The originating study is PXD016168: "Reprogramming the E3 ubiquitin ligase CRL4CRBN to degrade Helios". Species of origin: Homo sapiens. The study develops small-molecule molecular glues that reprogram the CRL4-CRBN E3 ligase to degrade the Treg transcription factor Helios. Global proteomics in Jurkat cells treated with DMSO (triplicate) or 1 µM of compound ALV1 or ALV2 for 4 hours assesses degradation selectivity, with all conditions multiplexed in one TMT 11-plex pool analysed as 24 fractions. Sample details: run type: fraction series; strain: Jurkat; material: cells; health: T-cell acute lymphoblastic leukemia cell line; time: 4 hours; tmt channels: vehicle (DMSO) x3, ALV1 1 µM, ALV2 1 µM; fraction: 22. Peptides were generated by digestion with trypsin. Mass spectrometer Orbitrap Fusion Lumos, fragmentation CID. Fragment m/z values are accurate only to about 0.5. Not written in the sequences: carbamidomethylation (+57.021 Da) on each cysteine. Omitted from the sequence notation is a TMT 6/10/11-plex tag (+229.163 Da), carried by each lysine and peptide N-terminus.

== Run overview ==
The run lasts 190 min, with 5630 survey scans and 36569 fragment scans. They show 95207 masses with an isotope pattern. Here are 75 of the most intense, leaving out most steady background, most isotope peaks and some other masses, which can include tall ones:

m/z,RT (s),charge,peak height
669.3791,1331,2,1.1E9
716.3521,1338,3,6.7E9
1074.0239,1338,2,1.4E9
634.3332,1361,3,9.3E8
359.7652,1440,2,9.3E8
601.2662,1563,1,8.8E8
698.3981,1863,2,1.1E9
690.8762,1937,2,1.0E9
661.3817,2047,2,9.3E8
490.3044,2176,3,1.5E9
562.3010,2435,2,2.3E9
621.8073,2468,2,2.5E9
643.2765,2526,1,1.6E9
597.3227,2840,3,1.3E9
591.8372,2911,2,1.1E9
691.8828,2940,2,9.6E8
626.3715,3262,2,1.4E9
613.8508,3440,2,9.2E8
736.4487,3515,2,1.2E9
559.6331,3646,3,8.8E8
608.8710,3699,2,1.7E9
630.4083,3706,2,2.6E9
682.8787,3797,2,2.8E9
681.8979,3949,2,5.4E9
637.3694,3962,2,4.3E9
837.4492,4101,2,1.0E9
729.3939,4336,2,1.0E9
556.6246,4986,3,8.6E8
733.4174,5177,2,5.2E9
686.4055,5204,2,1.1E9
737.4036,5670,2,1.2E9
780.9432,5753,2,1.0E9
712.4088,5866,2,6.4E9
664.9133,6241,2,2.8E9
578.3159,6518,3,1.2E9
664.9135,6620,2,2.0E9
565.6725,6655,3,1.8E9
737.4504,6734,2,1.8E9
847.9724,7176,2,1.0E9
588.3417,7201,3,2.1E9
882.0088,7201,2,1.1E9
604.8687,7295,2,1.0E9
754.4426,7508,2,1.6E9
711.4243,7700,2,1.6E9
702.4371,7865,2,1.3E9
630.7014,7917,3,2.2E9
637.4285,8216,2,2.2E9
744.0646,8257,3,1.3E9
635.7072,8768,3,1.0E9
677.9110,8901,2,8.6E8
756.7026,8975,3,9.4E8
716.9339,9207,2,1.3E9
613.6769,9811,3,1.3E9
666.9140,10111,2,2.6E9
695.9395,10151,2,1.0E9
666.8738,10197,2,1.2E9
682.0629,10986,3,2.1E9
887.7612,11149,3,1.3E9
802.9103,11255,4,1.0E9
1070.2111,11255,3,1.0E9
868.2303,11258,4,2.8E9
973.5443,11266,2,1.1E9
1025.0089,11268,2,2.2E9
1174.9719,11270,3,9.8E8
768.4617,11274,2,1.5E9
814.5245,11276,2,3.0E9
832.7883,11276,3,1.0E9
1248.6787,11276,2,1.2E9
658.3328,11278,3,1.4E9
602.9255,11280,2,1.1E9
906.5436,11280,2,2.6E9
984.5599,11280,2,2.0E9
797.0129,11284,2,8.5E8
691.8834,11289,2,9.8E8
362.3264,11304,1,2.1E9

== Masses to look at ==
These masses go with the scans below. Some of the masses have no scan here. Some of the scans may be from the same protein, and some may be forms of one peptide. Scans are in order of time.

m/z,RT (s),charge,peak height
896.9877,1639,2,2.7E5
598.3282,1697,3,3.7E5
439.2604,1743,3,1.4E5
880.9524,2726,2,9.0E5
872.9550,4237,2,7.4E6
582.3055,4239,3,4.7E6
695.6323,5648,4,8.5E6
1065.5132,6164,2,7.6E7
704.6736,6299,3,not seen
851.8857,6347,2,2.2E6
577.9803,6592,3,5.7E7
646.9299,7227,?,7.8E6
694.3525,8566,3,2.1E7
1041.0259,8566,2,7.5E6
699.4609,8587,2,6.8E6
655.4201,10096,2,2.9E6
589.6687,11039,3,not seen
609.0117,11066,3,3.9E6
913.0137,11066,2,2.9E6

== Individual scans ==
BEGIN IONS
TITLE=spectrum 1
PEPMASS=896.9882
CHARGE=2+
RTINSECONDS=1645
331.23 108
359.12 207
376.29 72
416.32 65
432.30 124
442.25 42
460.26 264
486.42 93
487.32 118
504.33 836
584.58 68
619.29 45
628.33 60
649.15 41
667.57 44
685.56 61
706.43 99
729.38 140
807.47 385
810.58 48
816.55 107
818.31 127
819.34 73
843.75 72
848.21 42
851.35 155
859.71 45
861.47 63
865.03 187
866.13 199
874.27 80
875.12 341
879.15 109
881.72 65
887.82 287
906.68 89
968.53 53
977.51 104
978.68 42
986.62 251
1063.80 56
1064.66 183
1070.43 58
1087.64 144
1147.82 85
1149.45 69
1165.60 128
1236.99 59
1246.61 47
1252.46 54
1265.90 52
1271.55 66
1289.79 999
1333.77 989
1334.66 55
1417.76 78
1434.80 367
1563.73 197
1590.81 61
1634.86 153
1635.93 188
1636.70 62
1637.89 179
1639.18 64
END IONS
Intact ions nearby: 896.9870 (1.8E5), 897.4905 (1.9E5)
Assignments: a1 331.23, b1 359.12, y1 376.29, a2 432.30, b2-H2O 442.25, b2 460.26, y2-H2O 486.42, y2-NH3 487.32, y2 504.33, b4 628.33, y11 2+ 667.57, y4 706.43, b5 729.38, y5 807.47, b6 816.55, precursor-H2O 2+ 887.82, y6 906.68, b8-H2O 968.53, y7 977.51, y7 M+1 978.68, b8 986.62, y8 1064.66, b9 1087.64, y9 1165.60, b11-H2O 1271.55, b11 1289.79, y11 1333.77, y11 M+1 1334.66, y12 1434.80
Top candidate: ETPATSAVTSDQK
ID confidence: near certain, 99%
Protein: Protein FAM234B (FAM234B, A2RU67)

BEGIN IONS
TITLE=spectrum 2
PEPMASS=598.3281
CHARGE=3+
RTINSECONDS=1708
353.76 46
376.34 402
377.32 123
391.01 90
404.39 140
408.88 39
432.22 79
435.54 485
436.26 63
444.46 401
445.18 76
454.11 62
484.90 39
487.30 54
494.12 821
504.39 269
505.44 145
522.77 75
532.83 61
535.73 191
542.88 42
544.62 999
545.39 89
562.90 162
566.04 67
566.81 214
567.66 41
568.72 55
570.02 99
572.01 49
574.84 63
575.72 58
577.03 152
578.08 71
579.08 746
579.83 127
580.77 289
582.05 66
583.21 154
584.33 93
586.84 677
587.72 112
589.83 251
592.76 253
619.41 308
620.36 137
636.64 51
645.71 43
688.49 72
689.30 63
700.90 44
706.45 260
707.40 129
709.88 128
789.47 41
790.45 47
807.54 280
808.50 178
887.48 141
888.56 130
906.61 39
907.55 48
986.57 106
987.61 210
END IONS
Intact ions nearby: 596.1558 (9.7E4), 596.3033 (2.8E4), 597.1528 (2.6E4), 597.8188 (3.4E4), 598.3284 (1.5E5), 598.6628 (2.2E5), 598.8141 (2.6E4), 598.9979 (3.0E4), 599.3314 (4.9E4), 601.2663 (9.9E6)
Same neutral mass as scan 1, in a different charge state. The peaks in common include that scan's b8, y1, y2, y4, y5 and y6.
Assignments: y4 2+ 353.76, y1 376.34, y1 M+1 377.32, y5 2+ 404.39, b6 2+ 408.88, a2 432.22, b7-H2O 2+ 435.54, b7 2+ 444.46, b8 2+ 494.12, y2 504.39, y8 2+ 532.83, b9 2+ 544.62, b10-H2O 2+ 579.08, y9 2+ 583.21, y3 619.41, y3 M+1 620.36, y4-H2O 688.49, y4 706.45, y4 M+1 707.40, y5-H2O 789.47, y5-NH3 790.45, y5 807.54, y5 M+1 808.50, b7 887.48, y6 906.61, b8 986.57
Top candidate: ETPATSAVTSDQK
ID confidence: near certain, 99%
Protein: Protein FAM234B (FAM234B, A2RU67)

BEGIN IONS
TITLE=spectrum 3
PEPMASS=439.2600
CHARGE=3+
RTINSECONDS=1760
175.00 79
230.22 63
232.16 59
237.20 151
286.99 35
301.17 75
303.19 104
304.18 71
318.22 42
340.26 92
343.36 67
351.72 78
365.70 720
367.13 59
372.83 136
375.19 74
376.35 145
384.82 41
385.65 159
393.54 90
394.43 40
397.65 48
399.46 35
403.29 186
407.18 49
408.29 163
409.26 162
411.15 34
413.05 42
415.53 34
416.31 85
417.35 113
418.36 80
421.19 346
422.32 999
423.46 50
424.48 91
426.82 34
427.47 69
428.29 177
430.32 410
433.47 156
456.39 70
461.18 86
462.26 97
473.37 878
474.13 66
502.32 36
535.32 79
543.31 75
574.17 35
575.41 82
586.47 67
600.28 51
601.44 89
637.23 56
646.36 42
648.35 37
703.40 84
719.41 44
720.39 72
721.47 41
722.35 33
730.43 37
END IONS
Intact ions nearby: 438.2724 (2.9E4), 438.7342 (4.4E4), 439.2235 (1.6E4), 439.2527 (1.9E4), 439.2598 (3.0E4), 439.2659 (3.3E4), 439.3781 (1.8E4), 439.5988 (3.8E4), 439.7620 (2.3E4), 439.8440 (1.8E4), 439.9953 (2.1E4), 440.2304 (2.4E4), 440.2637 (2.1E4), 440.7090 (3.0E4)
Assignments: y2 2+ or b2 2+ 237.20, b4 2+ 365.70, y1 376.35, y5 2+ or b5 2+ 422.32, precursor-H2O 3+ 433.47, y2 or b2 473.37, y3 586.47, b4 730.43
Top candidate: ENEQIPK
ID confidence: likely, 80%
Lower-ranked matches: something unlisted [long shot, 20%]
Protein: N-chimaerin (CHN1, P15882), if the peptide is right

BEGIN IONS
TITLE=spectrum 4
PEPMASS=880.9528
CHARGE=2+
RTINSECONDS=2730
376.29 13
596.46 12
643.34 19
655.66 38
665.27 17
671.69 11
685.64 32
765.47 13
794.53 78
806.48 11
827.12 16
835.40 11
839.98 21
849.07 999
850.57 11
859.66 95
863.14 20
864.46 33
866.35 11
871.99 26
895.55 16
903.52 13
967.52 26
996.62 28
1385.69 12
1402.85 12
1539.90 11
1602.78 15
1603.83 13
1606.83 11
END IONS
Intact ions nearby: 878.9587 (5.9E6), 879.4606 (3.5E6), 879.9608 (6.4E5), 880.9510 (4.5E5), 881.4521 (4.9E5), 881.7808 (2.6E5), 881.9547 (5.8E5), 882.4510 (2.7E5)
Assignments: y1 376.29, y3 596.46, y5 794.53, precursor-H2O 2+ 871.99, b6 967.52, y7 996.62
Top candidate: ECM(ox)VTTPTGYK
ID confidence: very likely, 90%
Protein: Uracil phosphoribosyltransferase homolog (UPRT, Q96BW1)

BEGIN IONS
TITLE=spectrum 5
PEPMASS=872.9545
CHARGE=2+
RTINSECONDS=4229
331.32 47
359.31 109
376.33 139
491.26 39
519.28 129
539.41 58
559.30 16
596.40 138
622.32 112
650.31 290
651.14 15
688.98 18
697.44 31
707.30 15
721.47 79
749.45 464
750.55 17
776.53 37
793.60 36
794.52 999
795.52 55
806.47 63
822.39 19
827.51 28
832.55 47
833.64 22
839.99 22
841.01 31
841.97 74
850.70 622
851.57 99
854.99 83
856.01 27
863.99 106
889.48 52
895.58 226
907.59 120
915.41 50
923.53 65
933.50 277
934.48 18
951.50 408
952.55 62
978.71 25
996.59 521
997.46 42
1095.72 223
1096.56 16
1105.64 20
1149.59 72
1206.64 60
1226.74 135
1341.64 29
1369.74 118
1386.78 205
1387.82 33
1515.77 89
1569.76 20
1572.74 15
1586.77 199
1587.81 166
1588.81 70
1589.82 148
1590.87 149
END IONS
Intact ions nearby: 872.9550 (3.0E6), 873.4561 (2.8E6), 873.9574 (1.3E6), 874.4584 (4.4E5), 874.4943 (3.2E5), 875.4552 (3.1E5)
Relative to scan 4, the neutral mass is about 16.00 Da lighter. Shared peaks include that scan's y1, y3, y5 and y7. Moved by the same mass: scan 4's b6 to 951.50.
Assignments: a1 331.32, b1 359.31, y1 376.33, a2 491.26, b2 519.28, y2 539.41, y3 596.40, a3 622.32, b3 650.31, b3 M+1 651.14, y4 697.44, a4 721.47, b4 749.45, b4 M+1 750.55, y5-H2O 776.53, y5 794.52, y5 M+1 795.52, b5-H2O 832.55, b5-H2O M+1 833.64, precursor-H2O 2+ 863.99, y6 895.58, a6 923.53, b6-H2O 933.50, b6 951.50, b6 M+1 952.55, y7-H2O 978.71, y7 996.59, y7 M+1 997.46, y8 1095.72, y8 M+1 1096.56, b8 1149.59, b9 1206.64, y9 1226.74, a10 1341.64, b10 1369.74, y10 1386.78, y10 M+1 1387.82
Top candidate: ECMVTTPTGYK
ID confidence: near certain, 99%
Protein: Uracil phosphoribosyltransferase homolog (UPRT, Q96BW1)

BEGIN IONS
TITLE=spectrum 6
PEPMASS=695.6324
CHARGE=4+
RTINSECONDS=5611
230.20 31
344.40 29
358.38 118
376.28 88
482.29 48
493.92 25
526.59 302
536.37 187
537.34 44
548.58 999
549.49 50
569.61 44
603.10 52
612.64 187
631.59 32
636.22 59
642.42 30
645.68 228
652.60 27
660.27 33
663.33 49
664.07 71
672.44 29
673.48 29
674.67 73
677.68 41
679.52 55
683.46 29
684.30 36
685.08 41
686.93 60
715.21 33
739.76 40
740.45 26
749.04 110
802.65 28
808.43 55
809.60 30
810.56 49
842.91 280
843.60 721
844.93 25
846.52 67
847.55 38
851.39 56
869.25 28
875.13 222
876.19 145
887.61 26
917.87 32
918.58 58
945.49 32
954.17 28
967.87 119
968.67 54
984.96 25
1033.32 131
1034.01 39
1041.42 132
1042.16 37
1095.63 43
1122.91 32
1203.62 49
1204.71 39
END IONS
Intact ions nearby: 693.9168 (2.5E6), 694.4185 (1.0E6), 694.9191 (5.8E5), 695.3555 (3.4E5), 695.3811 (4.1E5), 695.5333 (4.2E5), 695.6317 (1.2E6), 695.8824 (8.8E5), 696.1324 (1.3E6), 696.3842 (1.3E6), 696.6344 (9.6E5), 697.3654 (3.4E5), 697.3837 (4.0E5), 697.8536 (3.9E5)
Assignments: b1 or b2 2+ 358.38, y1 376.28, b10 3+ 526.59, y2 536.37, y2 M+1 537.34, b6 2+ 548.58, b12 3+ 612.64, b13 3+ 645.68, b15 3+ 749.04, y11 2+ 842.91, y4 846.52, y4 M+1 847.55, y5 945.49, b13 2+ 967.87, y15 2+ 1033.32, b14 2+ 1041.42, b6 1095.63, y7 1203.62, y7 M+1 1204.71
Top candidate: QKPPADLRPDEEVFYCK
ID confidence: near certain, 99%
Protein: Bromodomain adjacent to zinc finger domain protein 1A (BAZ1A, Q9NRL2)

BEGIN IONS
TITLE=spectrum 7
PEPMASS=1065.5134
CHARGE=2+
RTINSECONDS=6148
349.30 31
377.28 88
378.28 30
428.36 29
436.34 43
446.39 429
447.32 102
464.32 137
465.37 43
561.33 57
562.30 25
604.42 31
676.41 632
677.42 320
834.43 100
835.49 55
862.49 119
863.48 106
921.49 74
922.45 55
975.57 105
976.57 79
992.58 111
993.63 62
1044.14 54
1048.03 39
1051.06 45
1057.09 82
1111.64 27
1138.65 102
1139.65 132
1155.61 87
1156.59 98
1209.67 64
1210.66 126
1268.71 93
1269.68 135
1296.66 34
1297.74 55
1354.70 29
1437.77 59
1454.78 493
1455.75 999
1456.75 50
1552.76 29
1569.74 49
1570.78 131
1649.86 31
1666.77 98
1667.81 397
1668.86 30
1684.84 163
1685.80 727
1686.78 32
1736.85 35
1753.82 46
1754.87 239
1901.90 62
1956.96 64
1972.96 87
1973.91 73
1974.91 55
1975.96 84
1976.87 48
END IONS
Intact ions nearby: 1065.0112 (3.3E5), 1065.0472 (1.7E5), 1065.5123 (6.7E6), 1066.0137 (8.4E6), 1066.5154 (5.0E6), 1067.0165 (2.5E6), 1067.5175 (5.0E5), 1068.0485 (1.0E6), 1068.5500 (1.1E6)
Assignments: a1 349.30, b1 377.28, b1 M+1 378.28, y4-H2O 428.36, a2 436.34, y4 446.39, y4 M+1 447.32, b2 464.32, b2 M+1 465.37, b4 676.41, b4 M+1 677.42, y8 834.43, y8 M+1 835.49, b6 862.49, y9 921.49, y9 M+1 922.45, b7 975.57, b7 M+1 976.57, y10 992.58, y10 M+1 993.63, b8 1138.65, y11 1155.61, b9 1209.67, y12 1268.71, b10 1296.66, y14-NH3 1437.77, y14 1454.78, y16-NH3 1649.86, y16 or b14-H2O 1666.77, b14 1684.84, y17-NH3 1736.85, y17 1753.82
Top candidate: FSPDGELYASGSEDGTLR
ID confidence: near certain, 99%
Protein: Serine-threonine kinase receptor-associated protein (STRAP, Q9Y3F4)

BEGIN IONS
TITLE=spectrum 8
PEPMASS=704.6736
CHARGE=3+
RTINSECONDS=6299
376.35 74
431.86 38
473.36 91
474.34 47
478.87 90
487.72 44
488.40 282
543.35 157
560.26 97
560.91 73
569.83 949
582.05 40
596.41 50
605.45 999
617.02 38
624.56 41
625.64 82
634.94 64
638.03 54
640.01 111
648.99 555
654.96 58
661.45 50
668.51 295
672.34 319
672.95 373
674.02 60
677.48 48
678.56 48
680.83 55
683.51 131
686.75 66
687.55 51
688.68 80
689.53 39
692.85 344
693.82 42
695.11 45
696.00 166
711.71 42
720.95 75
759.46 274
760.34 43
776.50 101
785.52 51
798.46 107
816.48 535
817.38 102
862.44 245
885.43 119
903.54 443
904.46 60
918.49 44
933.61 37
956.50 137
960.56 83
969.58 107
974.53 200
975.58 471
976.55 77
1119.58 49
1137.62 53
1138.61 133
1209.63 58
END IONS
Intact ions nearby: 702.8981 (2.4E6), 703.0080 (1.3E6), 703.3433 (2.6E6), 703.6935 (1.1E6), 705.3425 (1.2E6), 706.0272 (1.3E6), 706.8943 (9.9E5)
Assignments: y10-H2O 2+ 478.87, y10 2+ 487.72, y5 543.35, b9-H2O 2+ 596.41, b9 2+ 605.45, b10-H2O 2+ 640.01, b10 2+ 648.99, b11-H2O 2+ 668.51, y6 672.34, b11 2+ 677.48, b12 2+ 720.95, y7 759.46, y7 M+1 760.34, y15 2+ or b13-H2O 2+ 776.50, b13 2+ 785.52, y8-H2O 798.46, y8 816.48, y8 M+1 817.38, b6 862.44, y9-H2O 885.43, y9 903.54, y9 M+1 904.46, y10-H2O 956.50, b17-H2O 2+ 960.56, b17 2+ 969.58, y10 974.53, b7 975.58, b7 M+1 976.55, y11-H2O 1119.58, y11 1137.62, b8 1138.61, b9 1209.63
Top candidate: FSPDGELYASGSED(-h2o)GTLR
ID confidence: toss-up, 50%
Lower-ranked matches: FSPDGELYASGSEDGT(-h2o)LR [long shot, 35%]; something unlisted [long shot, 15%]
These differ only in where the modification sits.
Protein: Serine-threonine kinase receptor-associated protein (STRAP, Q9Y3F4), if the peptide is right

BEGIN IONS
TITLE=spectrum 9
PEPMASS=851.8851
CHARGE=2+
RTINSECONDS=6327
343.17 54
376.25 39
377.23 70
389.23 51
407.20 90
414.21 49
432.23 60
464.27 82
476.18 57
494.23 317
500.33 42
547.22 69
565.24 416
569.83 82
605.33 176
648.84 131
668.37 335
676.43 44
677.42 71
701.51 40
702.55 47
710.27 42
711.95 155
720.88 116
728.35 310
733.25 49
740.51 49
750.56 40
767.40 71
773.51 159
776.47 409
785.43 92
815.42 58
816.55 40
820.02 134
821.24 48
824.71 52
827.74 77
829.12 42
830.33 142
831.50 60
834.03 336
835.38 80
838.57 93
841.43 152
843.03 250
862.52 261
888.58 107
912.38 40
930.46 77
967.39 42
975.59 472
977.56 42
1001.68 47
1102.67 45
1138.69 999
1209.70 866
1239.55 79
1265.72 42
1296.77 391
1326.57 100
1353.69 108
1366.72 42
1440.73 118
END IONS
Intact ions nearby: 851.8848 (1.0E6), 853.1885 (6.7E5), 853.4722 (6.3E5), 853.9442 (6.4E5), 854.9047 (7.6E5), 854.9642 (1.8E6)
Relative to scan 7, the neutral mass is about 427.26 Da lighter. Shared peaks include scan 7's b1, b2, b4, b6, b7, b8, b9 and b10. Shifted by that mass: scan 7's y8 to 407.20 (y4 here), y9 to 494.23 (y5 here), y10 to 565.24 (y6 here), y11 to 728.35 (y7 here), y12 to 841.43 (y8 here).
Assignments: b1 377.23, y4-H2O 389.23, y4 407.20, b2 464.27, y5-H2O 476.18, y5 494.23, y6-H2O 547.22, y6 565.24, b4 676.43, y7-H2O 710.27, y7 728.35, y8 841.43, precursor-H2O 2+ 843.03, b6 862.52, b7 975.59, b8 1138.69, b9 1209.70, y12 1239.55, b10 1296.77, y13 1326.57, b11 1353.69, b12 1440.73
Top candidate: FSPDGELYASGSED
ID confidence: near certain, 99%
Protein: Serine-threonine kinase receptor-associated protein (STRAP, Q9Y3F4)

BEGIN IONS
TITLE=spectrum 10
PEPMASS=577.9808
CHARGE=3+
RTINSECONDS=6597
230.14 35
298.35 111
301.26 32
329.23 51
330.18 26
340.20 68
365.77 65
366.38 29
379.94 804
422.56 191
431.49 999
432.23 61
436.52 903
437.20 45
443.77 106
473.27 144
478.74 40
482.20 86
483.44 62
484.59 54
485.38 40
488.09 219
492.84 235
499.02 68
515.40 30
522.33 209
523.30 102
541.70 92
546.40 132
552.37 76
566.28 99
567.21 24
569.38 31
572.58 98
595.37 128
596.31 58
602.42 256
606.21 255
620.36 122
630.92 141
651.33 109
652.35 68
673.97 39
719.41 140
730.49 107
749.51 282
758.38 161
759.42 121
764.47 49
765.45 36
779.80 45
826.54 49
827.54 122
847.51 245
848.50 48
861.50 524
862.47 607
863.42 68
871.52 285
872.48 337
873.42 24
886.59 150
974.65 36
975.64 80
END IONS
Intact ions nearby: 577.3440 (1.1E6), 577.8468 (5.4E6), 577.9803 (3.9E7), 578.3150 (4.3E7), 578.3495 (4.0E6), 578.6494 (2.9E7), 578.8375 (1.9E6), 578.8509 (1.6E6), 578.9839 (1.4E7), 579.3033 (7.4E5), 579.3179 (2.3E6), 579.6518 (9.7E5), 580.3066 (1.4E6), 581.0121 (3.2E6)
Assignments: b3 2+ 298.35, b4 2+ 379.94, y7 2+ 431.49, b5 2+ 436.52, b2 482.20, y8 2+ 488.09, y4 522.33, b7 2+ 541.70, y9 2+ 569.38, b3 595.37, b3 M+1 596.31, b8 2+ 606.21, y5 651.33, b4 758.38, y6 764.47, y7 861.50, b5 871.52, y8 974.65
Top candidate: DHLYLPLEPSYR
ID confidence: near certain, 99%
Protein: Nuclear factor of activated T-cells, cytoplasmic 3 (NFATC3, Q12968)

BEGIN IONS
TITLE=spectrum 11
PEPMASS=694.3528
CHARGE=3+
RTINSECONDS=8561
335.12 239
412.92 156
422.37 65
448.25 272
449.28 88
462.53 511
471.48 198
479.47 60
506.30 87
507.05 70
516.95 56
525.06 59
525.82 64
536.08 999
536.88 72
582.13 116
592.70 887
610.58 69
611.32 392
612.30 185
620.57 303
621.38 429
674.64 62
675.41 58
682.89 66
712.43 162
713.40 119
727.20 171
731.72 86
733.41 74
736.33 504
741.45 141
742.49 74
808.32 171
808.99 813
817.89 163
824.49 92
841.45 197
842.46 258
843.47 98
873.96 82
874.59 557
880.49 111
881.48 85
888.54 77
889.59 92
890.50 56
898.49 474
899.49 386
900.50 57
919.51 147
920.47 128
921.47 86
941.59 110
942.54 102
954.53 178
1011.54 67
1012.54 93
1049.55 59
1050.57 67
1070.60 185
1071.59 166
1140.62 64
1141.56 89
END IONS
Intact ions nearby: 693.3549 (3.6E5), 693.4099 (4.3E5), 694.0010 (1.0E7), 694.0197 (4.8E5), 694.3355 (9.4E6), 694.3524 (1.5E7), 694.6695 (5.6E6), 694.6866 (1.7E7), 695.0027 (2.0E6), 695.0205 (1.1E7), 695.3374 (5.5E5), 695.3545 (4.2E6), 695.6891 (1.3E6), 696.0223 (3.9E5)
Assignments: y2 335.12, y3 448.25, y3 M+1 449.28, b7 2+ 471.48, y8 2+ 506.30, b8 2+ 536.08, b9 2+ 592.70, y4 611.32, y4 M+1 612.30, y10 2+ 620.57, y5 712.43, b12 2+ 736.33, b5 741.45, b5 M+1 742.49, b6-H2O or y14-H2O 2+ 824.49, y6 841.45, b6 842.46, b6 M+1 843.47, b14 2+ 873.96, y7-H2O 880.49, y7 898.49, b7 941.59, y8 1011.54, b8 1070.60, y9 1140.62
Top candidate: GEPEVTVEIGETYLCR
ID confidence: near certain, 99%
Protein: Histone acetyltransferase KAT8 (KAT8, Q9H7Z6)

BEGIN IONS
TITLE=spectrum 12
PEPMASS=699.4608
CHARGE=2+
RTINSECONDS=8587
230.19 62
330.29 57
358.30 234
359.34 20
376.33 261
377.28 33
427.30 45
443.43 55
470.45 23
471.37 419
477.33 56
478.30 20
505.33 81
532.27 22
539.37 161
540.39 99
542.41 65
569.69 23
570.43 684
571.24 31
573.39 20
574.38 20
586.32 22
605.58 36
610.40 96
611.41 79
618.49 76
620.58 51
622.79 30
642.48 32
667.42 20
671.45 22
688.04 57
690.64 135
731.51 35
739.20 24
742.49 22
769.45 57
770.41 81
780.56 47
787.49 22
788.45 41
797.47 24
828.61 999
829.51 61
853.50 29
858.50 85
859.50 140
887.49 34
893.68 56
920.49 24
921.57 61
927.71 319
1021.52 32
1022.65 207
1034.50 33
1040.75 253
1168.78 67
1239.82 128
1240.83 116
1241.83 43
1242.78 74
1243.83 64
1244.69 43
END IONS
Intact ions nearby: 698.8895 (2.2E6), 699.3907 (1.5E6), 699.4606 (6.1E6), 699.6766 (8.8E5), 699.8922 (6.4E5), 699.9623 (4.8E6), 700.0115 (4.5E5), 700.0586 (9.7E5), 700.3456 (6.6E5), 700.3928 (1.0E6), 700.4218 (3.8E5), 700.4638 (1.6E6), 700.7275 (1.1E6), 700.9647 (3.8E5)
Assignments: a1 330.29, b1 358.30, y1 376.33, y1 M+1 377.28, a2 443.43, b2 471.37, y2 505.33, a3 542.41, b3 570.43, b3 M+1 571.24, y3 618.49, b4 667.42, precursor-H2O 2+ 690.64, y4 731.51, b5 780.56, y5 828.61, y5 M+1 829.51, b6 893.68, y6 927.71, b7 1022.65, y7 1040.75
Top candidate: QIVPLLEK
ID confidence: near certain, 99%
Protein: tRNA (32-2'-O)-methyltransferase regulator THADA (THADA, Q6YHU6)

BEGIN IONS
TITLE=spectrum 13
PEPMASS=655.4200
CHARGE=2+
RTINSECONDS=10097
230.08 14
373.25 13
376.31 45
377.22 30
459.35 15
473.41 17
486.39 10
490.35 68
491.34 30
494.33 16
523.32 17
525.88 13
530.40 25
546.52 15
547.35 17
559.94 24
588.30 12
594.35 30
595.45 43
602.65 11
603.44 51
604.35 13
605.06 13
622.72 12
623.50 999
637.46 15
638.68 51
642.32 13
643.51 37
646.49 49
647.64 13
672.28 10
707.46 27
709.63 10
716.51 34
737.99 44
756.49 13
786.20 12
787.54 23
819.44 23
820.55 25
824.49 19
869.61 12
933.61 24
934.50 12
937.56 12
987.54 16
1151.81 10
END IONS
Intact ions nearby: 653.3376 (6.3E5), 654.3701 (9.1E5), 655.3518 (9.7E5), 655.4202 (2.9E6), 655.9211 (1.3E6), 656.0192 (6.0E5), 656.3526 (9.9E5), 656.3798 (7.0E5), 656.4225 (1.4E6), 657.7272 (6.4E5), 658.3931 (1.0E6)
Assignments: y1 376.31, b1 377.22, b2 490.35, b2 M+1 491.34, y3 594.35, b3 603.44, b3 M+1 604.35, precursor-H2O 2+ 646.49, y4 707.46, b4 716.51, b5 787.54, y5 820.55, y6 933.61
Top candidate: FLLLAM(ox)K
ID confidence: near certain, 99%
Protein: tRNA (32-2'-O)-methyltransferase regulator THADA (THADA, Q6YHU6)

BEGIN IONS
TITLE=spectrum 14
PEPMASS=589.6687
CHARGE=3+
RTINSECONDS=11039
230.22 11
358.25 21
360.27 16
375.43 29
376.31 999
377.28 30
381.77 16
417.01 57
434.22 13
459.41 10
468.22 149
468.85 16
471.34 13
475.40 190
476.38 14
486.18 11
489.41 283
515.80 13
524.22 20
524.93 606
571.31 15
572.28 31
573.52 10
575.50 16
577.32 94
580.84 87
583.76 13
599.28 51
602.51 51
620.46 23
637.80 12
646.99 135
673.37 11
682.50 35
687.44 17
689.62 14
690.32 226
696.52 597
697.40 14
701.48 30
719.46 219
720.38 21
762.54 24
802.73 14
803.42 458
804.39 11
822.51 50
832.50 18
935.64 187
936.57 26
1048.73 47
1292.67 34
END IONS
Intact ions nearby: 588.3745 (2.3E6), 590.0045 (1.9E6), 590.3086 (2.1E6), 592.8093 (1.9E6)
Assignments: y1-H2O 358.25, y1 376.31, y1 M+1 377.28, y5 2+ 417.01, b7 2+ 468.22, y2 475.40, y2 M+1 476.38, b8 2+ 524.93, b4-H2O 602.51, b4 620.46, b10 2+ 646.99, b11 2+ 696.52, y4-H2O 701.48, y4 719.46, y4 M+1 720.38, b6 822.51, b7 935.64, b7 M+1 936.57, b8 1048.73, b10 1292.67
Top candidate: VSGFSDLIEDVK
ID confidence: near certain, 99%
Protein: N-chimaerin (CHN1, P15882)

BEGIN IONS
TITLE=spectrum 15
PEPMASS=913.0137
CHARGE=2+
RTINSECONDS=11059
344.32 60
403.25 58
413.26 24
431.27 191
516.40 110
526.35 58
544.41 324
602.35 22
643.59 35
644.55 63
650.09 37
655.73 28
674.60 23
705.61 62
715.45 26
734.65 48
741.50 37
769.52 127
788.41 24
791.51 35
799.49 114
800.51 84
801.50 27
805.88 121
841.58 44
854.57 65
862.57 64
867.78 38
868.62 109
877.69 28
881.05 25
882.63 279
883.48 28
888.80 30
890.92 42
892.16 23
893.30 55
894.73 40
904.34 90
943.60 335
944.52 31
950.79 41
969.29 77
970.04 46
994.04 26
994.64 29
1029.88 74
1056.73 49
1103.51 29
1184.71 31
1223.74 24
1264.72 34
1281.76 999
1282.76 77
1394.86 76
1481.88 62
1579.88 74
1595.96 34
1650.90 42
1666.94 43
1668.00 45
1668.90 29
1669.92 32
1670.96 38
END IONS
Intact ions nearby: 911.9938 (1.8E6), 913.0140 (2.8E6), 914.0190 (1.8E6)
Assignments: b1 344.32, a2 403.25, b2-H2O 413.26, b2 431.27, a3 516.40, b3-H2O 526.35, b3 544.41, y5 602.35, y6 715.45, b5 769.52, a6 854.57, b6 882.63, b6 M+1 883.48, precursor-H2O 2+ 904.34, y8 943.60, y8 M+1 944.52, y9 1056.73, y10 1184.71, b9 1223.74, y11-NH3 1264.72, y11 1281.76, y11 M+1 1282.76, y12 1394.86, y13 1481.88, b12 1579.88, b13 1650.90
Top candidate: NSLPQIPMLNLEAR
ID confidence: near certain, 99%
Protein: Protein-tyrosine kinase 2-beta (PTK2B, Q14289)

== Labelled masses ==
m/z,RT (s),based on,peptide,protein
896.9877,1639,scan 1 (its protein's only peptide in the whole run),ETPATSAVTSDQK,FAM234B (rests on one peptide)
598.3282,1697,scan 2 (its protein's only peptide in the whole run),ETPATSAVTSDQK,FAM234B (rests on one peptide)
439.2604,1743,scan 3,ENEQIPK (uncertain),"CHN1, if the peptide is right"
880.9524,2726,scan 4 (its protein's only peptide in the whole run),ECM(ox)VTTPTGYK,UPRT (rests on one peptide)
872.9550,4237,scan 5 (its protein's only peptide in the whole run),ECMVTTPTGYK,UPRT (rests on one peptide)
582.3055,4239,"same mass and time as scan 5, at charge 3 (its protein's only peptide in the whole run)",ECMVTTPTGYK,UPRT (rests on one peptide)
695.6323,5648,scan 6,QKPPADLRPDEEVFYCK,BAZ1A
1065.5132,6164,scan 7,FSPDGELYASGSEDGTLR,STRAP
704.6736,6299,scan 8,FSPDGELYASGSED(-h2o)GTLR (only a guess),"STRAP, if the peptide is right"
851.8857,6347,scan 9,FSPDGELYASGSED,STRAP
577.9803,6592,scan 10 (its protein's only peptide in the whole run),DHLYLPLEPSYR,NFATC3 (rests on one peptide)
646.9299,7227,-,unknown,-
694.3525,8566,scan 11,GEPEVTVEIGETYLCR,KAT8
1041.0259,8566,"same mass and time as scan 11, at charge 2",GEPEVTVEIGETYLCR,KAT8
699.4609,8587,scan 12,QIVPLLEK,THADA
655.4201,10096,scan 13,FLLLAM(ox)K,THADA
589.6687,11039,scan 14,VSGFSDLIEDVK,CHN1
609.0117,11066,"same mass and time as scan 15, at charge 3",NSLPQIPMLNLEAR,PTK2B
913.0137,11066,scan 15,NSLPQIPMLNLEAR,PTK2B

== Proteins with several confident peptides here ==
- Scans 7 and 9: 2 peptides of Serine-threonine kinase receptor-associated protein (STRAP, Q9Y3F4). These scans cover residues 273-290 of its 350 residues. Scan 8 may belong here too.
- Scans 12 and 13: 2 peptides of tRNA (32-2'-O)-methyltransferase regulator THADA (THADA, Q6YHU6). These scans cover residues 57-64 and 1591-1597 of its 1953 residues.